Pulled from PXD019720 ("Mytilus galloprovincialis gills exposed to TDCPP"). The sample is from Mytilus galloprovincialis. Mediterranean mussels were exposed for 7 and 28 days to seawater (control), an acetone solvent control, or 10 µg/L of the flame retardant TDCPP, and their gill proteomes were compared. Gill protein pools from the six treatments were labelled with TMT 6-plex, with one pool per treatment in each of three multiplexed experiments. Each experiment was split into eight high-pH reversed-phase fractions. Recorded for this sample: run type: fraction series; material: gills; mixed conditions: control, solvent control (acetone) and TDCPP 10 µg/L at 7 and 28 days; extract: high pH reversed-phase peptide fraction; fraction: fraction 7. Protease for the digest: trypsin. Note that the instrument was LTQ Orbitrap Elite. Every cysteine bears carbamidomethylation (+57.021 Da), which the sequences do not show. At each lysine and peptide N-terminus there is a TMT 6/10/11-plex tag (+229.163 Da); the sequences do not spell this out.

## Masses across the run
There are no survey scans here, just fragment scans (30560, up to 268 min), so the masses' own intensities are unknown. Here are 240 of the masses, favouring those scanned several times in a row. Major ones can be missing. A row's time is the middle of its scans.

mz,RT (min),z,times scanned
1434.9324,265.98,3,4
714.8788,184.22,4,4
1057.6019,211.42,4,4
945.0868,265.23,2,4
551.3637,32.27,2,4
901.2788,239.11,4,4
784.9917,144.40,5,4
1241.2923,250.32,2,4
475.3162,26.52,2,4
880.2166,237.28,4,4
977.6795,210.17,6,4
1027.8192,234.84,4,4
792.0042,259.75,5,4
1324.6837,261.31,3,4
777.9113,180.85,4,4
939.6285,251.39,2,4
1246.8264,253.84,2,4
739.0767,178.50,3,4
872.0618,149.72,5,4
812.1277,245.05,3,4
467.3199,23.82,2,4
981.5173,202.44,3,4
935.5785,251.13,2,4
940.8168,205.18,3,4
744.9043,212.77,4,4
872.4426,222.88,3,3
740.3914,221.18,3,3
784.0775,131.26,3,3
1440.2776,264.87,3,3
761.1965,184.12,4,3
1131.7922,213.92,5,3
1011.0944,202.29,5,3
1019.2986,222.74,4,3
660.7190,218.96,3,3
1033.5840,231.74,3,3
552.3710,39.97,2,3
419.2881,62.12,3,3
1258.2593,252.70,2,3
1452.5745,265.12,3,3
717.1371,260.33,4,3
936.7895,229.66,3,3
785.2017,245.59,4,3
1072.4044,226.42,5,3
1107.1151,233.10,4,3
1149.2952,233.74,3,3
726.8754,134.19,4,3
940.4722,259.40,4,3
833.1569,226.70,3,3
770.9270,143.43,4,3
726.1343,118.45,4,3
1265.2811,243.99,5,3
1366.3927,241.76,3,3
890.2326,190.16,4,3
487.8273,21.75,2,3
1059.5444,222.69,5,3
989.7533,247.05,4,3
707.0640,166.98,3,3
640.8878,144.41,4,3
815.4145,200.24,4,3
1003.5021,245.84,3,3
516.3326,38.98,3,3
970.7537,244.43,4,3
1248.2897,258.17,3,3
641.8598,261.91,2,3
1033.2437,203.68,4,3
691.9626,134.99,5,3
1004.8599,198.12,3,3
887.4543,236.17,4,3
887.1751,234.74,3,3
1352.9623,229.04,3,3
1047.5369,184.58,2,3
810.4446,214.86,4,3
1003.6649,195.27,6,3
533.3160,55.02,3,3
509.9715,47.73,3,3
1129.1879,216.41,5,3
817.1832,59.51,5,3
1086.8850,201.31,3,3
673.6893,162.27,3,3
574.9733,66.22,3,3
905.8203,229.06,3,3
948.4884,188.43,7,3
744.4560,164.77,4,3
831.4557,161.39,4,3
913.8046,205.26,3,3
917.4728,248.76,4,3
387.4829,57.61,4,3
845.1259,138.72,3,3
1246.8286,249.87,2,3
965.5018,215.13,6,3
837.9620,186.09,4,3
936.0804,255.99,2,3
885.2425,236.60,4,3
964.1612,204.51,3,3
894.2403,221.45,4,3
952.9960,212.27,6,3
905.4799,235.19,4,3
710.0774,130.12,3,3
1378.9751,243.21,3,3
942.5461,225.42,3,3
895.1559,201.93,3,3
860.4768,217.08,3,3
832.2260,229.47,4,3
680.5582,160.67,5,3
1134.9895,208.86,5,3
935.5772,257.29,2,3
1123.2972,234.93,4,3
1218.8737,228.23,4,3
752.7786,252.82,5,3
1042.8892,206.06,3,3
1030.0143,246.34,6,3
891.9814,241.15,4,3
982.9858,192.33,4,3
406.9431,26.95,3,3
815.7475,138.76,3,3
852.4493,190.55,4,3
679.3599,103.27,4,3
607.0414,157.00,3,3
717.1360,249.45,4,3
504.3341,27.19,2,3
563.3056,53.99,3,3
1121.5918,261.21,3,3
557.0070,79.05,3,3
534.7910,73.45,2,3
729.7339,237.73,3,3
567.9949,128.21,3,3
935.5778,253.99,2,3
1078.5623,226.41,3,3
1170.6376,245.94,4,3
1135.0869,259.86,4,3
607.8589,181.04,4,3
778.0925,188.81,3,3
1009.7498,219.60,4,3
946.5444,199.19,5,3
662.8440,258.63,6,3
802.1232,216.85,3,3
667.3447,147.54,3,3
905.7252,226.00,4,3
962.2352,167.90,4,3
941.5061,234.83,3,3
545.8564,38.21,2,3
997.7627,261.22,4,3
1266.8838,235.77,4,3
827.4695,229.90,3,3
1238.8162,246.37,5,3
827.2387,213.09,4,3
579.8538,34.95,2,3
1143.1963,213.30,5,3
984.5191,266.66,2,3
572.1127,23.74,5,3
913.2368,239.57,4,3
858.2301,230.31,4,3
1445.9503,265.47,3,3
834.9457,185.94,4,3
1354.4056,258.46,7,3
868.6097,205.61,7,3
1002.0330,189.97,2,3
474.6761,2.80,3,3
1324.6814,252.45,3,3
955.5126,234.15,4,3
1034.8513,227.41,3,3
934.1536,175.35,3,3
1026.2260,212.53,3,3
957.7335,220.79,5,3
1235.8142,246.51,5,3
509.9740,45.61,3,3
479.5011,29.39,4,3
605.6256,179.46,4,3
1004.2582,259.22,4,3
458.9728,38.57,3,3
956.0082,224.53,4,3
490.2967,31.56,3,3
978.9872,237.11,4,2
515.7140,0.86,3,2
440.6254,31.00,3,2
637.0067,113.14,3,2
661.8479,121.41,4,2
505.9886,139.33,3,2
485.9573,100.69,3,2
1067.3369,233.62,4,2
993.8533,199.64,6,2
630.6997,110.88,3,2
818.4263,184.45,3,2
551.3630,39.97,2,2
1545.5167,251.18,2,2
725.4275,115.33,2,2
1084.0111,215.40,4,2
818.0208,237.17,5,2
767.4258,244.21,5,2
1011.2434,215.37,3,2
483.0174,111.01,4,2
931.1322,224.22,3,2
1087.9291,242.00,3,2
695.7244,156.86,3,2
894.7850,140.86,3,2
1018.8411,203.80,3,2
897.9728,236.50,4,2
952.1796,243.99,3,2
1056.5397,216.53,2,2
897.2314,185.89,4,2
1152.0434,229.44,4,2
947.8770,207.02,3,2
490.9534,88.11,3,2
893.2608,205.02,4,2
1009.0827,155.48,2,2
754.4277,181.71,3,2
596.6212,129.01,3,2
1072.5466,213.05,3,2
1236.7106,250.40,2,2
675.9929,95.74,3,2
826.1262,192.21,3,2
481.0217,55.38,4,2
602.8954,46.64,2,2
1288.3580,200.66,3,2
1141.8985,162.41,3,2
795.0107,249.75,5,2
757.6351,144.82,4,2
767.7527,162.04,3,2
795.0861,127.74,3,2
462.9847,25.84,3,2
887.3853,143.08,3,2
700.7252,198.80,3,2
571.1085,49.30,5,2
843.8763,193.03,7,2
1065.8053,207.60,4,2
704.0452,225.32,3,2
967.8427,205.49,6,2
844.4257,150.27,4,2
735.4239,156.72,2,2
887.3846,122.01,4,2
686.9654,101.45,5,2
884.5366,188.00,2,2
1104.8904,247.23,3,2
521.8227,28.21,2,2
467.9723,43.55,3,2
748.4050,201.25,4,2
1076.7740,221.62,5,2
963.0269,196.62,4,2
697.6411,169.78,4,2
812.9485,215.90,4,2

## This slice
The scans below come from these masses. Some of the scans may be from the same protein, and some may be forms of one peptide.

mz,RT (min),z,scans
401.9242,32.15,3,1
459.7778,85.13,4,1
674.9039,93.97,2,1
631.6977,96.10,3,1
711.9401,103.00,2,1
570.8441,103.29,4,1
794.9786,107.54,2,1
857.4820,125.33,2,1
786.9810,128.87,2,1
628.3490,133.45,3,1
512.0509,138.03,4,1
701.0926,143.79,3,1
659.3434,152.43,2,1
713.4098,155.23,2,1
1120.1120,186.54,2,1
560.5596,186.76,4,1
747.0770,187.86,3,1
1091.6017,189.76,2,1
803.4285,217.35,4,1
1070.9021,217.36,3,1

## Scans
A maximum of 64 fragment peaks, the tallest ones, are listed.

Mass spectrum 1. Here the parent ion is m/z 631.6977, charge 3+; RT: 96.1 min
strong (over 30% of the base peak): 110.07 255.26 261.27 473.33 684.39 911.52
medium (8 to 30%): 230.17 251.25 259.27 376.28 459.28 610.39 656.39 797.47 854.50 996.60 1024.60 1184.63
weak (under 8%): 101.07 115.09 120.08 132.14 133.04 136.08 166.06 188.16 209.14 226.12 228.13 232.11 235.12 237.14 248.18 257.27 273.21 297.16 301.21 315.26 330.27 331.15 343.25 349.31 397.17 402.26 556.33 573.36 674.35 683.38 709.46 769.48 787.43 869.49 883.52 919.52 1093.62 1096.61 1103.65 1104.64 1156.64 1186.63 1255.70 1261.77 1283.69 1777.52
Proposed sequence: ATGPQLGGICVHPK (prob. 0.99)
Source protein: Uncharacterized protein (MGAL_10B062541, A0A8B6C256)
Fragment matches: [(376.28, "y1"), (473.33, "y2"), (610.39, "y3"), (709.46, "y4"), (869.49, "y5"), (1096.61, "y8"), (301.21, "b1"), (402.26, "b2"), (459.28, "b3"), (556.33, "b4"), (684.39, "b5"), (797.47, "b6"), (854.50, "b7"), (911.52, "b8"), (1024.60, "b9"), (1184.63, "b10"), (1283.69, "b11"), (273.21, "a1"), (656.39, "a5"), (769.48, "a6"), (883.52, "a8"), (996.60, "a9"), (1156.64, "a10"), (1255.70, "a11"), (209.14, "int(VH-CO)"), (226.12, "int(PQ)"), (228.13, "int(LGG)"), (235.12, "int(HP)"), (237.14, "int(VH)"), (331.15, "int(GIC)"), (397.17, "int(CVH)"), (101.07, "imm(Q)"), (110.07, "imm(H)"), (133.04, "imm(C(cam))"), (230.17, "tag ion")]

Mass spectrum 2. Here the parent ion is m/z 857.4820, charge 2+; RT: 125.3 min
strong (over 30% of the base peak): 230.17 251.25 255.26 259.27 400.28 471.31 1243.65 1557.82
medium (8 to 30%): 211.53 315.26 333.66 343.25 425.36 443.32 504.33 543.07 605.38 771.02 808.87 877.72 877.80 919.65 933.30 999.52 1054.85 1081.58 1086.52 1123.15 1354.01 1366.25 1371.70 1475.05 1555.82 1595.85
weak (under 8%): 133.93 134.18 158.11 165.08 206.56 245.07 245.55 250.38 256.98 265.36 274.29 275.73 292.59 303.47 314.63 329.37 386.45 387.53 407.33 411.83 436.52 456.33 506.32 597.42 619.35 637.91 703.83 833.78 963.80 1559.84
Proposed sequence: IGAPFSGSYTGAK (prob. 0.99)
Source protein: Dehydrogenase/reductase SDR family member 7 (MGAL_10B091512, A0A8B6GR12)
Fragment matches: [(504.33, "y3"), (605.38, "y4"), (999.52, "y8"), (1243.65, "y10"), (1371.70, "y12"), (343.25, "b1"), (400.28, "b2"), (471.31, "b3"), (315.26, "a1"), (443.32, "a3"), (230.17, "tag ion")]

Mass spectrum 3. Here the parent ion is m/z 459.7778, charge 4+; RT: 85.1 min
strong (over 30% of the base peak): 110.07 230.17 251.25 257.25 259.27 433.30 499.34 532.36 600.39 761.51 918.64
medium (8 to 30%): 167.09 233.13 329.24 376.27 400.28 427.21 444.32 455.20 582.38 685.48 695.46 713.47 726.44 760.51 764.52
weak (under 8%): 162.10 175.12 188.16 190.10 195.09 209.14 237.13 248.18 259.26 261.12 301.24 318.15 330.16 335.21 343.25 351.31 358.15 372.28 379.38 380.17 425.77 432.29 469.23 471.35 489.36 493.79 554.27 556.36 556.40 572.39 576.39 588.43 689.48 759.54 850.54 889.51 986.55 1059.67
Proposed sequence: VAVTIHPYGHVGK (prob. 0.99)
Source protein: Xaa-Pro aminopeptidase (MGAL_10B073646, A0A8B6FBV0)
Fragment matches: [(376.27, "y1"), (433.30, "y2"), (532.36, "y3"), (335.21, "y4 2+"), (726.44, "y5"), (889.51, "y6"), (986.55, "y7"), (493.79, "y7 2+"), (329.24, "b1"), (400.28, "b2"), (499.34, "b3"), (600.39, "b4"), (713.47, "b5"), (850.54, "b6"), (425.77, "b6 2+"), (582.38, "b4-H2O"), (695.46, "b5-H2O"), (301.24, "a1"), (372.28, "a2"), (471.35, "a3"), (572.39, "a4"), (685.48, "a5"), (167.09, "int(GH-CO)"), (195.09, "int(GH)"), (209.14, "int(HV-CO)"), (233.13, "int(PY-CO)"), (237.13, "int(HV)"), (261.12, "int(PY)"), (318.15, "int(PYG)"), (358.15, "int(YGH)"), (455.20, "int(HPYG)"), (554.27, "int(PYGHV)"), (110.07, "imm(H)"), (230.17, "tag ion")]

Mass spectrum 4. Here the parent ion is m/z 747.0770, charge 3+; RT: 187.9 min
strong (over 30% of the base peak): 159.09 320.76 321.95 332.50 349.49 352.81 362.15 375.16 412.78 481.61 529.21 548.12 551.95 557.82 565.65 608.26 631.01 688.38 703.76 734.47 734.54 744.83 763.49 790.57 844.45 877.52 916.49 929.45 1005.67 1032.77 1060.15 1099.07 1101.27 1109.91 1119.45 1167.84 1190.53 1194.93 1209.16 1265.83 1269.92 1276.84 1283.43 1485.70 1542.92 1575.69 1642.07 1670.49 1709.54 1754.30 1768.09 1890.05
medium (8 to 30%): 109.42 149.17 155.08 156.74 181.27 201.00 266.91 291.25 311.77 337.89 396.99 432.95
Proposed sequence: ASNVSVEPYWPGLFSK (prob. 0.60)
Source protein: Large ribosomal subunit protein P1 (MGAL_10B003333, A0A8B6BTE6), if the peptide is right
Fragment matches: [(877.52, "y6"), (688.38, "b5"), (916.49, "b7"), (159.09, "imm(W)")]

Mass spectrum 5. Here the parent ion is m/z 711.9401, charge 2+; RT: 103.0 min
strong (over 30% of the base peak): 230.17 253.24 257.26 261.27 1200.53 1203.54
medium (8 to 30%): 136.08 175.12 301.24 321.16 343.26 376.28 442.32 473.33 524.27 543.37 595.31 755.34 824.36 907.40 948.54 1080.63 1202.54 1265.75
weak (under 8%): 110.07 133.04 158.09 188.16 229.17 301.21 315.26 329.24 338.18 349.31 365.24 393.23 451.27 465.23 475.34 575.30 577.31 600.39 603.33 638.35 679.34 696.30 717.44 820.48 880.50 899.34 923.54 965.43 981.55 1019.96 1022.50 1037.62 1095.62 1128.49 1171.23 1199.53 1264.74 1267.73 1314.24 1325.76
Proposed sequence: LVTYNQVK (prob. 0.90)
Source protein: Tryptophan--tRNA ligase, cytoplasmic (MGAL_10B020773, A0A8B6D767)
Fragment matches: [(376.28, "y1"), (475.34, "y2"), (717.44, "y4"), (880.50, "y5"), (981.55, "y6"), (1080.63, "y7"), (343.26, "b1"), (442.32, "b2"), (543.37, "b3"), (820.48, "b5"), (948.54, "b6"), (315.26, "a1"), (136.08, "imm(Y)"), (230.17, "tag ion")]

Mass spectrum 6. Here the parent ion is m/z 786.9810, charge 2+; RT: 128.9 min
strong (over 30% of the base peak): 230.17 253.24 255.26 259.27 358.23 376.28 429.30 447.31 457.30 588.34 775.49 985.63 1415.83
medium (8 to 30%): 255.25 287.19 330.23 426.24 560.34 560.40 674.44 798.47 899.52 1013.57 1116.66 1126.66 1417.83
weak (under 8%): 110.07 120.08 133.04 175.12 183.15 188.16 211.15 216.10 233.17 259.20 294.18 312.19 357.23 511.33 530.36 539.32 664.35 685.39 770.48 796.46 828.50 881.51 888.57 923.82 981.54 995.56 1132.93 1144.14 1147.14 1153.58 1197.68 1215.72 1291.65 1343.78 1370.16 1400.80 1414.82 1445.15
Proposed sequence: GAVMPITNIAK (prob. 0.99)
Source protein: 60S ribosomal protein L13 (MGAL_10B004683, A0A8B6C827)
Fragment matches: [(376.28, "y1"), (447.31, "y2"), (560.40, "y3"), (674.44, "y4"), (775.49, "y5"), (888.57, "y6"), (985.63, "y7"), (1116.66, "y8"), (287.19, "b1"), (358.23, "b2"), (457.30, "b3"), (588.34, "b4"), (685.39, "b5"), (798.47, "b6"), (899.52, "b7"), (1013.57, "b8"), (1126.66, "b9"), (1197.68, "b10"), (881.51, "b7-H2O"), (995.56, "b8-H2O"), (259.20, "a1"), (330.23, "a2"), (429.30, "a3"), (560.34, "a4"), (770.48, "a6"), (183.15, "int(PI-CO)"), (211.15, "int(PI)"), (216.10, "int(TN)"), (294.18, "int(PIT-H2O)"), (312.19, "int(PIT)"), (426.24, "int(PITN)"), (539.32, "int(PITNI)"), (230.17, "tag ion")]

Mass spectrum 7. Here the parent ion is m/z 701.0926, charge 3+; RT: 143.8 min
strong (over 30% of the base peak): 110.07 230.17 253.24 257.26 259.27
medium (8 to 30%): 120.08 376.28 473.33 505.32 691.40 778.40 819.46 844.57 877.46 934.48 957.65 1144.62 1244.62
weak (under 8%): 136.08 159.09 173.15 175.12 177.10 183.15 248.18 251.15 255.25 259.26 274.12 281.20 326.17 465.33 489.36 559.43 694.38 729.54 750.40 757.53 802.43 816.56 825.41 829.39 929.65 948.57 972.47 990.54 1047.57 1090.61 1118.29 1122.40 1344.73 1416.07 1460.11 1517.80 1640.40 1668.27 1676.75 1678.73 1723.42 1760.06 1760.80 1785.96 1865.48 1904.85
Proposed sequence: KGISLPLDQWEK (prob. 0.99)
Source protein: Transcriptional coactivator p15 (PC4) C-terminal domain-containing protein (MGAL_10B093231, A0A8B6C4L7)
Fragment matches: [(376.28, "y1"), (505.32, "y2"), (691.40, "y3"), (819.46, "y4"), (934.48, "y5"), (1047.57, "y6"), (1144.62, "y7"), (1344.73, "y9"), (757.53, "b3"), (844.57, "b4"), (957.65, "b5"), (802.43, "y4-NH3"), (559.43, "a1"), (729.54, "a3"), (929.65, "a5"), (326.17, "int(PLD)"), (159.09, "imm(W)"), (230.17, "tag ion")]

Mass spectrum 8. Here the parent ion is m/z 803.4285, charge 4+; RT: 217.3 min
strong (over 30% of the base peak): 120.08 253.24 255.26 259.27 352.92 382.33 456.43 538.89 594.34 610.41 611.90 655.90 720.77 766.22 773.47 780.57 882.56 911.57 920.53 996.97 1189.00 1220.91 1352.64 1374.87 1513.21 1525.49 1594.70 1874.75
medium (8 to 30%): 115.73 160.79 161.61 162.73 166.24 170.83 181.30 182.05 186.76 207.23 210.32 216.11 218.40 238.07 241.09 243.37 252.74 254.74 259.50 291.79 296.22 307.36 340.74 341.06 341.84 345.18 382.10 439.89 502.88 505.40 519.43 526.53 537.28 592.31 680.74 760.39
Proposed sequence: LPLGYFFGATAATGELADNHDIISMK (prob. 0.60)
Source protein: Lectin, mannose-binding 2 (MGAL_10B082932, A0A8B6ECB0), if the peptide is right
Fragment matches: [(594.34, "y3"), (610.41, "b4"), (773.47, "b5"), (920.53, "b6"), (120.08, "imm(F)")]

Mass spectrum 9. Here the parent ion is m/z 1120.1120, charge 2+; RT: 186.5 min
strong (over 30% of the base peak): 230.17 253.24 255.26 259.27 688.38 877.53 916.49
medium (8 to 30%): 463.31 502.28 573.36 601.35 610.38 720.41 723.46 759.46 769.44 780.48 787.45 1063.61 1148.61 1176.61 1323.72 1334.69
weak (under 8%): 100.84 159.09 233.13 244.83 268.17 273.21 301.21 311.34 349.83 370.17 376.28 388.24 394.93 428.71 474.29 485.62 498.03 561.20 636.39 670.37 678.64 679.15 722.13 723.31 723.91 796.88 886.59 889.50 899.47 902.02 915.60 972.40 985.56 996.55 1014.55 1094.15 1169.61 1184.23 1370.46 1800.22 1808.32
Proposed sequence: ASNVSVEPYWPGLFSK (prob. 0.99)
Source protein: Large ribosomal subunit protein P1 (MGAL_10B003333, A0A8B6BTE6)
Fragment matches: [(376.28, "y1"), (463.31, "y2"), (610.38, "y3"), (723.46, "y4"), (780.48, "y5"), (877.53, "y6"), (1063.61, "y7"), (1323.72, "y9"), (301.21, "b1"), (388.24, "b2"), (502.28, "b3"), (601.35, "b4"), (688.38, "b5"), (787.45, "b6"), (916.49, "b7"), (1176.61, "b9"), (670.37, "b5-H2O"), (769.44, "b6-H2O"), (899.47, "b7-NH3"), (273.21, "a1"), (474.29, "a3"), (573.36, "a4"), (759.46, "a6"), (268.17, "int(PGL)"), (159.09, "imm(W)"), (230.17, "tag ion")]

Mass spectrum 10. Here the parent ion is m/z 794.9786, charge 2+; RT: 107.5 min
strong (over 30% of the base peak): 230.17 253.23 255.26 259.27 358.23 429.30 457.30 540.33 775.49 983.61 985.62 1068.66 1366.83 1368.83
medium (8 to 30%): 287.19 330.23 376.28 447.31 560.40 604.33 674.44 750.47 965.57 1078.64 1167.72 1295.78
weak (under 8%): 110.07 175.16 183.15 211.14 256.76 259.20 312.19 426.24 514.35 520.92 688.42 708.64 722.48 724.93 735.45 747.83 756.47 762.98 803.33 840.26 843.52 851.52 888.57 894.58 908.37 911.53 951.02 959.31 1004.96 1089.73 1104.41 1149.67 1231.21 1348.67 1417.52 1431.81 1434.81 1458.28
Relative to scan 6, this peptide measures about 16.00 Da heavier. Shared peaks include that scan's b3, y1, y2, y3, y4, y5, y6 and y7. Moved by the same mass: that scan's b4 to 604.33.
Proposed sequence: GAVM[Oxidation]PITNIAK (prob. 0.99)
Source protein: 60S ribosomal protein L13 (MGAL_10B004683, A0A8B6C827)
Fragment matches: [(376.28, "y1"), (447.31, "y2"), (560.40, "y3"), (674.44, "y4"), (775.49, "y5"), (888.57, "y6"), (985.62, "y7"), (287.19, "b1"), (358.23, "b2"), (457.30, "b3"), (604.33, "b4"), (1068.66, "y8-CH4SO"), (1167.72, "y9-CH4SO"), (540.33, "b4-CH4SO"), (750.47, "b6-CH4SO"), (851.52, "b7-CH4SO"), (965.57, "b8-CH4SO"), (1078.64, "b9-CH4SO"), (259.20, "a1"), (330.23, "a2"), (429.30, "a3"), (762.98, "p-CH4SO 2+"), (312.19, "int(PIT)"), (426.24, "int(PITN)"), (230.17, "tag ion")]

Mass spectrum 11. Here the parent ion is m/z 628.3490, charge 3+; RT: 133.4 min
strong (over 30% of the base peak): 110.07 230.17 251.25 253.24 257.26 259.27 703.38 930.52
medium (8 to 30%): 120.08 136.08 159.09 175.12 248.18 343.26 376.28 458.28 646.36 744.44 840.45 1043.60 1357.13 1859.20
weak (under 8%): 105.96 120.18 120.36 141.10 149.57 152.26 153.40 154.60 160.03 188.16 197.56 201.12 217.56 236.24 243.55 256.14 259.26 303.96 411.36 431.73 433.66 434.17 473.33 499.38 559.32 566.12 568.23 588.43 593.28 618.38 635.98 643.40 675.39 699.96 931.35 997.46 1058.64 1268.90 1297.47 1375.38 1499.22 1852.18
Proposed sequence: IDTSGHIWTVIQQR (prob. 0.99)
Source protein: Fibrinogen-related protein (AM593_00594, A0A3L5TT38)
Fragment matches: [(175.12, "y1"), (643.40, "y5"), (744.44, "y6"), (930.52, "y7"), (1043.60, "y8"), (343.26, "b1"), (458.28, "b2"), (559.32, "b3"), (646.36, "b4"), (703.38, "b5"), (840.45, "b6"), (675.39, "a5"), (201.12, "int(TV)"), (110.07, "imm(H)"), (159.09, "imm(W)"), (230.17, "tag ion")]

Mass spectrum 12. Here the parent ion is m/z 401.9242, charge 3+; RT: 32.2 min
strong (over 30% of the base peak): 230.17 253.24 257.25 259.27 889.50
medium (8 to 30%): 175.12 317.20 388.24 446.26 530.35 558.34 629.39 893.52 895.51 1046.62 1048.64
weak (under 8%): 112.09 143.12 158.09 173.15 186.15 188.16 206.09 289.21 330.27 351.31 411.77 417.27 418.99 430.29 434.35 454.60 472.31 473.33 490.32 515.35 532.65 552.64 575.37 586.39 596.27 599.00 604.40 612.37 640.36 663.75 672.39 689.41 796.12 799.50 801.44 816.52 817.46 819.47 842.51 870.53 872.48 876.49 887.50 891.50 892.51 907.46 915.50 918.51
Proposed sequence: SAGINKR (prob. 0.75)
Source protein: 60S ribosomal protein L13 (MGAL_10B004683, A0A8B6C827), if the peptide is right
Fragment matches: [(175.12, "y1"), (816.52, "y5"), (317.20, "b1"), (388.24, "b2"), (558.34, "b4"), (672.39, "b5"), (158.09, "y1-NH3"), (515.35, "y2-NH3"), (629.39, "y3-NH3"), (799.50, "y5-NH3"), (870.53, "y6-NH3"), (289.21, "a1"), (417.27, "a3"), (530.35, "a4"), (112.09, "imm(R-NH3)"), (230.17, "tag ion")]

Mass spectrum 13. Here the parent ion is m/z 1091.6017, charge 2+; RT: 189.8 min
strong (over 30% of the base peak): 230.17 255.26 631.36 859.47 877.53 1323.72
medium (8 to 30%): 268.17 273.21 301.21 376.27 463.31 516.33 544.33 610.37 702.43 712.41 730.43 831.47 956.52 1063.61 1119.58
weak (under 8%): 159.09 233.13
Proposed sequence: ASGVSVEPYWPGLFSK (prob. 0.99)
Source protein: a variant or close relative of Large ribosomal subunit protein P1 (MGAL_10B003333, A0A8B6BTE6)
Fragment matches: [(376.27, "y1"), (463.31, "y2"), (610.37, "y3"), (877.53, "y6"), (1063.61, "y7"), (1323.72, "y9"), (301.21, "b1"), (544.33, "b4"), (631.36, "b5"), (730.43, "b6"), (859.47, "b7"), (956.52, "b8"), (1119.58, "b9"), (712.41, "b6-H2O"), (273.21, "a1"), (516.33, "a4"), (702.43, "a6"), (831.47, "a7"), (268.17, "int(PGL)"), (159.09, "imm(W)"), (230.17, "tag ion")]

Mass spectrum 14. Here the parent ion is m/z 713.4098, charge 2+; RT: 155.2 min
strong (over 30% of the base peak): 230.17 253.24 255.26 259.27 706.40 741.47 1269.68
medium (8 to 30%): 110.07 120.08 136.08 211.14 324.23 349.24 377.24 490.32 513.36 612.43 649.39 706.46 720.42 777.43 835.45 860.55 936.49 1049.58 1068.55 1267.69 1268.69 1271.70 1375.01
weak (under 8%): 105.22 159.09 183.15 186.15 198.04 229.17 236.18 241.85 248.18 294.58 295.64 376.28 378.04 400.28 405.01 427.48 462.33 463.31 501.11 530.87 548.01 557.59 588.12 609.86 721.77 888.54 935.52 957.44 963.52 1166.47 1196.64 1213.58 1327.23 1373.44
Proposed sequence: FLTDAWSK (prob. 0.99)
Source protein: C-type lectin domain-containing protein (MGAL_10B069131, A0A8B6EJ95)
Fragment matches: [(376.28, "y1"), (463.31, "y2"), (649.39, "y3"), (720.42, "y4"), (835.45, "y5"), (936.49, "y6"), (1049.58, "y7"), (377.24, "b1"), (490.32, "b2"), (706.40, "b4"), (777.43, "b5"), (963.52, "b6"), (349.24, "a1"), (462.33, "a2"), (935.52, "a6"), (120.08, "imm(F)"), (159.09, "imm(W)"), (230.17, "tag ion")]

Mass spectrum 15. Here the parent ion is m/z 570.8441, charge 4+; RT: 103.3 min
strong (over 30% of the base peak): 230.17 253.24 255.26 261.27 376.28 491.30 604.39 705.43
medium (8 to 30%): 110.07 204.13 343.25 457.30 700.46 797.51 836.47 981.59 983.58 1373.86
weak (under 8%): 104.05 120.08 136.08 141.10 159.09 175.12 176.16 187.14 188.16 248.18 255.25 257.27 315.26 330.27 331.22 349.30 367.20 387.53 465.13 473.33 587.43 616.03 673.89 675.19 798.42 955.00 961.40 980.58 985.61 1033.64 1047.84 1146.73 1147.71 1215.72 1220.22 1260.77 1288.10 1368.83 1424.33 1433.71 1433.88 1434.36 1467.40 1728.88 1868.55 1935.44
Proposed sequence: KKWENAMTIDK (prob. 0.98)
Source protein: alpha-L-fucosidase (MGAL_10B023659, A0A8B6H9T5)
Fragment matches: [(376.28, "y1"), (491.30, "y2"), (604.39, "y3"), (705.43, "y4"), (836.47, "y5"), (587.43, "b1"), (1373.86, "b5"), (104.05, "imm(M)"), (159.09, "imm(W)"), (230.17, "tag ion")]

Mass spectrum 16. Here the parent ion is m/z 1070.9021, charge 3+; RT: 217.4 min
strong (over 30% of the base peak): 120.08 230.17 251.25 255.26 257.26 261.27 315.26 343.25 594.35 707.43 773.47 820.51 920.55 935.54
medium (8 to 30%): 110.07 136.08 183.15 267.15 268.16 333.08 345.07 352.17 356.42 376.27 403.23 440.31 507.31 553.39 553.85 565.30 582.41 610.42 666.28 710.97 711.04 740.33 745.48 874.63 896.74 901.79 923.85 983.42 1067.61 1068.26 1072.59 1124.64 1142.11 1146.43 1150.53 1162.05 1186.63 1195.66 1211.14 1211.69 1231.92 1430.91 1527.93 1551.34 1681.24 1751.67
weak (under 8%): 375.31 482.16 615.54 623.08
Proposed sequence: LPLGYFFGATAATGELADNHDIISMK (prob. 0.99)
Source protein: Lectin, mannose-binding 2 (MGAL_10B082932, A0A8B6ECB0)
Fragment matches: [(376.27, "y1"), (507.31, "y2"), (594.35, "y3"), (707.43, "y4"), (820.51, "y5"), (935.54, "y6"), (1072.59, "y7"), (1186.63, "y8"), (343.25, "b1"), (440.31, "b2"), (553.39, "b3"), (610.42, "b4"), (773.47, "b5"), (920.55, "b6"), (1067.61, "b7"), (1124.64, "b8"), (1195.66, "b9"), (315.26, "a1"), (582.41, "a4"), (745.48, "a5"), (268.16, "int(PLG)"), (352.17, "int(FFG)"), (482.16, "int(DNHD)"), (110.07, "imm(H)"), (120.08, "imm(F)"), (136.08, "imm(Y)"), (230.17, "tag ion")]

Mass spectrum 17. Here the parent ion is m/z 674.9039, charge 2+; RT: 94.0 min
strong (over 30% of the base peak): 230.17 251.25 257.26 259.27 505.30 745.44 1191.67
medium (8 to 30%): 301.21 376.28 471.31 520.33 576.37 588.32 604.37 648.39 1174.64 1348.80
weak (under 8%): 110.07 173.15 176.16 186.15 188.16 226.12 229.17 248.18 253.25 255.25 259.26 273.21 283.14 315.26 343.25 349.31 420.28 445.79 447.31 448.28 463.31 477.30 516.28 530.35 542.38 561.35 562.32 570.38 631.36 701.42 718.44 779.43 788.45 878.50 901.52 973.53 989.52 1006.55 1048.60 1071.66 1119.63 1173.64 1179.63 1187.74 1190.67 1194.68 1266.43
Proposed sequence: AFGVPQGSK (prob. 0.99)
Source protein: PTEN homologous phosphatase (MGAL_10B029224, A0A8B6ESY4)
Fragment matches: [(376.28, "y1"), (463.31, "y2"), (520.33, "y3"), (648.39, "y4"), (745.44, "y5"), (901.52, "y7"), (1048.60, "y8"), (301.21, "b1"), (448.28, "b2"), (505.30, "b3"), (604.37, "b4"), (701.42, "b5"), (973.53, "b8"), (631.36, "y4-NH3"), (273.21, "a1"), (420.28, "a2"), (477.30, "a3"), (576.37, "a4"), (1348.80, "p"), (283.14, "int(PQG)"), (230.17, "tag ion")]

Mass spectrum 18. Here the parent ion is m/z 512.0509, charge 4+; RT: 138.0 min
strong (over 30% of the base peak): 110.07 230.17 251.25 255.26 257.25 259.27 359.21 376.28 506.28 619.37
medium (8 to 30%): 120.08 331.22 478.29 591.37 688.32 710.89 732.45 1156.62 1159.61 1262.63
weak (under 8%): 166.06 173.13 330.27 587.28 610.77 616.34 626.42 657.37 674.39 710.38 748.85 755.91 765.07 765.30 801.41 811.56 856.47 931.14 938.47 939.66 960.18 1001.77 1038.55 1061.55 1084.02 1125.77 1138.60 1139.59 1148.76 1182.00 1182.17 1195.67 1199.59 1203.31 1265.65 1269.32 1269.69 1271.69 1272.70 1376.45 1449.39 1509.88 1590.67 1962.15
Proposed sequence: EFLITSIRDDIHK (prob. 0.99)
Source protein: Afadin (MGAL_10B075849, A0A8B6HJJ4)
Fragment matches: [(376.28, "y1"), (626.42, "y3"), (856.47, "y5"), (657.37, "y9 2+"), (359.21, "b1"), (506.28, "b2"), (619.37, "b3"), (732.45, "b4"), (710.38, "b10 2+"), (1195.67, "y8-NH3"), (331.22, "a1"), (478.29, "a2"), (591.37, "a3"), (110.07, "imm(H)"), (120.08, "imm(F)"), (230.17, "tag ion")]

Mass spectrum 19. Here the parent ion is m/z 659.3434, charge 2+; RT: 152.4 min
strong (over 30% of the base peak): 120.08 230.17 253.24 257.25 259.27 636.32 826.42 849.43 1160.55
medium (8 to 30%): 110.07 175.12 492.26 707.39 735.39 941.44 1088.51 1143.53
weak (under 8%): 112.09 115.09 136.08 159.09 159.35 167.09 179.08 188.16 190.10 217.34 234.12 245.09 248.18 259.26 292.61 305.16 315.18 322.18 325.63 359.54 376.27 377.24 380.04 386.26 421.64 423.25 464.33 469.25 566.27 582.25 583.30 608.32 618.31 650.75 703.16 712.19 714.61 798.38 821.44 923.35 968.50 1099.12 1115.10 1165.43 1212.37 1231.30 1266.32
Proposed sequence: FDGSVNFFR (prob. 0.99)
Source protein: Fibrinogen-related protein (AM593_00594, A0A3L5TT38)
Fragment matches: [(175.12, "y1"), (322.18, "y2"), (469.25, "y3"), (583.30, "y4"), (826.42, "y7"), (941.44, "y8"), (377.24, "b1"), (492.26, "b2"), (636.32, "b4"), (735.39, "b5"), (849.43, "b6"), (305.16, "y2-NH3"), (566.27, "y4-NH3"), (618.31, "b4-H2O"), (608.32, "a4"), (707.39, "a5"), (821.44, "a6"), (112.09, "imm(R-NH3)"), (120.08, "imm(F)"), (230.17, "tag ion")]

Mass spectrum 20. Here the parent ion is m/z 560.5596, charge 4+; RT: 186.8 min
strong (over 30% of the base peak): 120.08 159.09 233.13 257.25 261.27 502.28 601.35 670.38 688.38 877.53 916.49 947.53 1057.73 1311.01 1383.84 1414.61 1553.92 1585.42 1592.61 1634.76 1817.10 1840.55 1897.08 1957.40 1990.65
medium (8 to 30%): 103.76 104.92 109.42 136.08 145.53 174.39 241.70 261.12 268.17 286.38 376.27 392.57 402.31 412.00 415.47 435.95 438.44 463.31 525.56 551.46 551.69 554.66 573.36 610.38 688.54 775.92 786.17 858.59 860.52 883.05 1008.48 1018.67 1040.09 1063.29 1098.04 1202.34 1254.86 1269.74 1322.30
Same neutral mass as scan 9, at another charge and at about the same time. Shared peaks include that scan's b3, b4, b5, b7, y1, y2, y3 and y6.
Proposed sequence: ASNVSVEPYWPGLFSK (prob. 0.99)
Source protein: Large ribosomal subunit protein P1 (MGAL_10B003333, A0A8B6BTE6)
Fragment matches: [(376.27, "y1"), (463.31, "y2"), (610.38, "y3"), (877.53, "y6"), (502.28, "b3"), (601.35, "b4"), (688.38, "b5"), (916.49, "b7"), (860.52, "y6-NH3"), (670.38, "b5-H2O"), (573.36, "a4"), (268.17, "int(PGL)"), (120.08, "imm(F)"), (136.08, "imm(Y)"), (159.09, "imm(W)")]

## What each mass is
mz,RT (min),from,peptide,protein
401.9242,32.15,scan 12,SAGINKR (uncertain),"60S ribosomal protein L13 (A0A8B6C827), if the peptide is right"
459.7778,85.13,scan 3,VAVTIHPYGHVGK,Xaa-Pro aminopeptidase (A0A8B6FBV0)
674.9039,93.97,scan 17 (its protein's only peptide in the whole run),AFGVPQGSK,PTEN homologous phosphatase (A0A8B6ESY4) (rests on one peptide)
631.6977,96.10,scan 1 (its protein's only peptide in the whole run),ATGPQLGGICVHPK,Uncharacterized protein (A0A8B6C256) (rests on one peptide)
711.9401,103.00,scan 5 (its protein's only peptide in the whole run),LVTYNQVK,"Tryptophan--tRNA ligase, cytoplasmic (A0A8B6D767) (rests on one peptide)"
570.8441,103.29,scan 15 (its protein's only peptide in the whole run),KKWENAMTIDK,alpha-L-fucosidase (A0A8B6H9T5) (rests on one peptide)
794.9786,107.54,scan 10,GAVM[Oxidation]PITNIAK,60S ribosomal protein L13 (A0A8B6C827)
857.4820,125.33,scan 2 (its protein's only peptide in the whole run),IGAPFSGSYTGAK,Dehydrogenase/reductase SDR family member 7 (A0A8B6GR12) (rests on one peptide)
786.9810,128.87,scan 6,GAVMPITNIAK,60S ribosomal protein L13 (A0A8B6C827)
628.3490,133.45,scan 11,IDTSGHIWTVIQQR,Fibrinogen-related protein (A0A3L5TT38)
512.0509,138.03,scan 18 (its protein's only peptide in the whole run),EFLITSIRDDIHK,Afadin (A0A8B6HJJ4) (rests on one peptide)
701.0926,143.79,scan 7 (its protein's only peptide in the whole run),KGISLPLDQWEK,Transcriptional coactivator p15 (PC4) C-terminal domain-containing protein (A0A8B6C4L7) (rests on one peptide)
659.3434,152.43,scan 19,FDGSVNFFR,Fibrinogen-related protein (A0A3L5TT38)
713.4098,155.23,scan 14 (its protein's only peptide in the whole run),FLTDAWSK,C-type lectin domain-containing protein (A0A8B6EJ95) (rests on one peptide)
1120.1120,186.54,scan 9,ASNVSVEPYWPGLFSK,Large ribosomal subunit protein P1 (A0A8B6BTE6)
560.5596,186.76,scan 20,ASNVSVEPYWPGLFSK,Large ribosomal subunit protein P1 (A0A8B6BTE6)
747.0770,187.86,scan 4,ASNVSVEPYWPGLFSK (uncertain),"Large ribosomal subunit protein P1 (A0A8B6BTE6), if the peptide is right"
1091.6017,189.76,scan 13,ASGVSVEPYWPGLFSK,a variant or close relative of Large ribosomal subunit protein P1 (A0A8B6BTE6)
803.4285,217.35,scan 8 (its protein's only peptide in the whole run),LPLGYFFGATAATGELADNHDIISMK (uncertain),"Lectin, mannose-binding 2 (A0A8B6ECB0), if the peptide is right (rests on one peptide)"
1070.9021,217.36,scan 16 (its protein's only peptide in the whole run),LPLGYFFGATAATGELADNHDIISMK,"Lectin, mannose-binding 2 (A0A8B6ECB0) (rests on one peptide)"

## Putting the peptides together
- Scans 9, 13 and 20: 2 peptides of Large ribosomal subunit protein P1 (MGAL_10B003333, A0A8B6BTE6) or of its close relatives. Scan 4 may belong here too.
- Scans 11 and 19: 2 peptides of Fibrinogen-related protein (AM593_00594, A0A3L5TT38). These scans cover residues 67-89 of its 256 residues.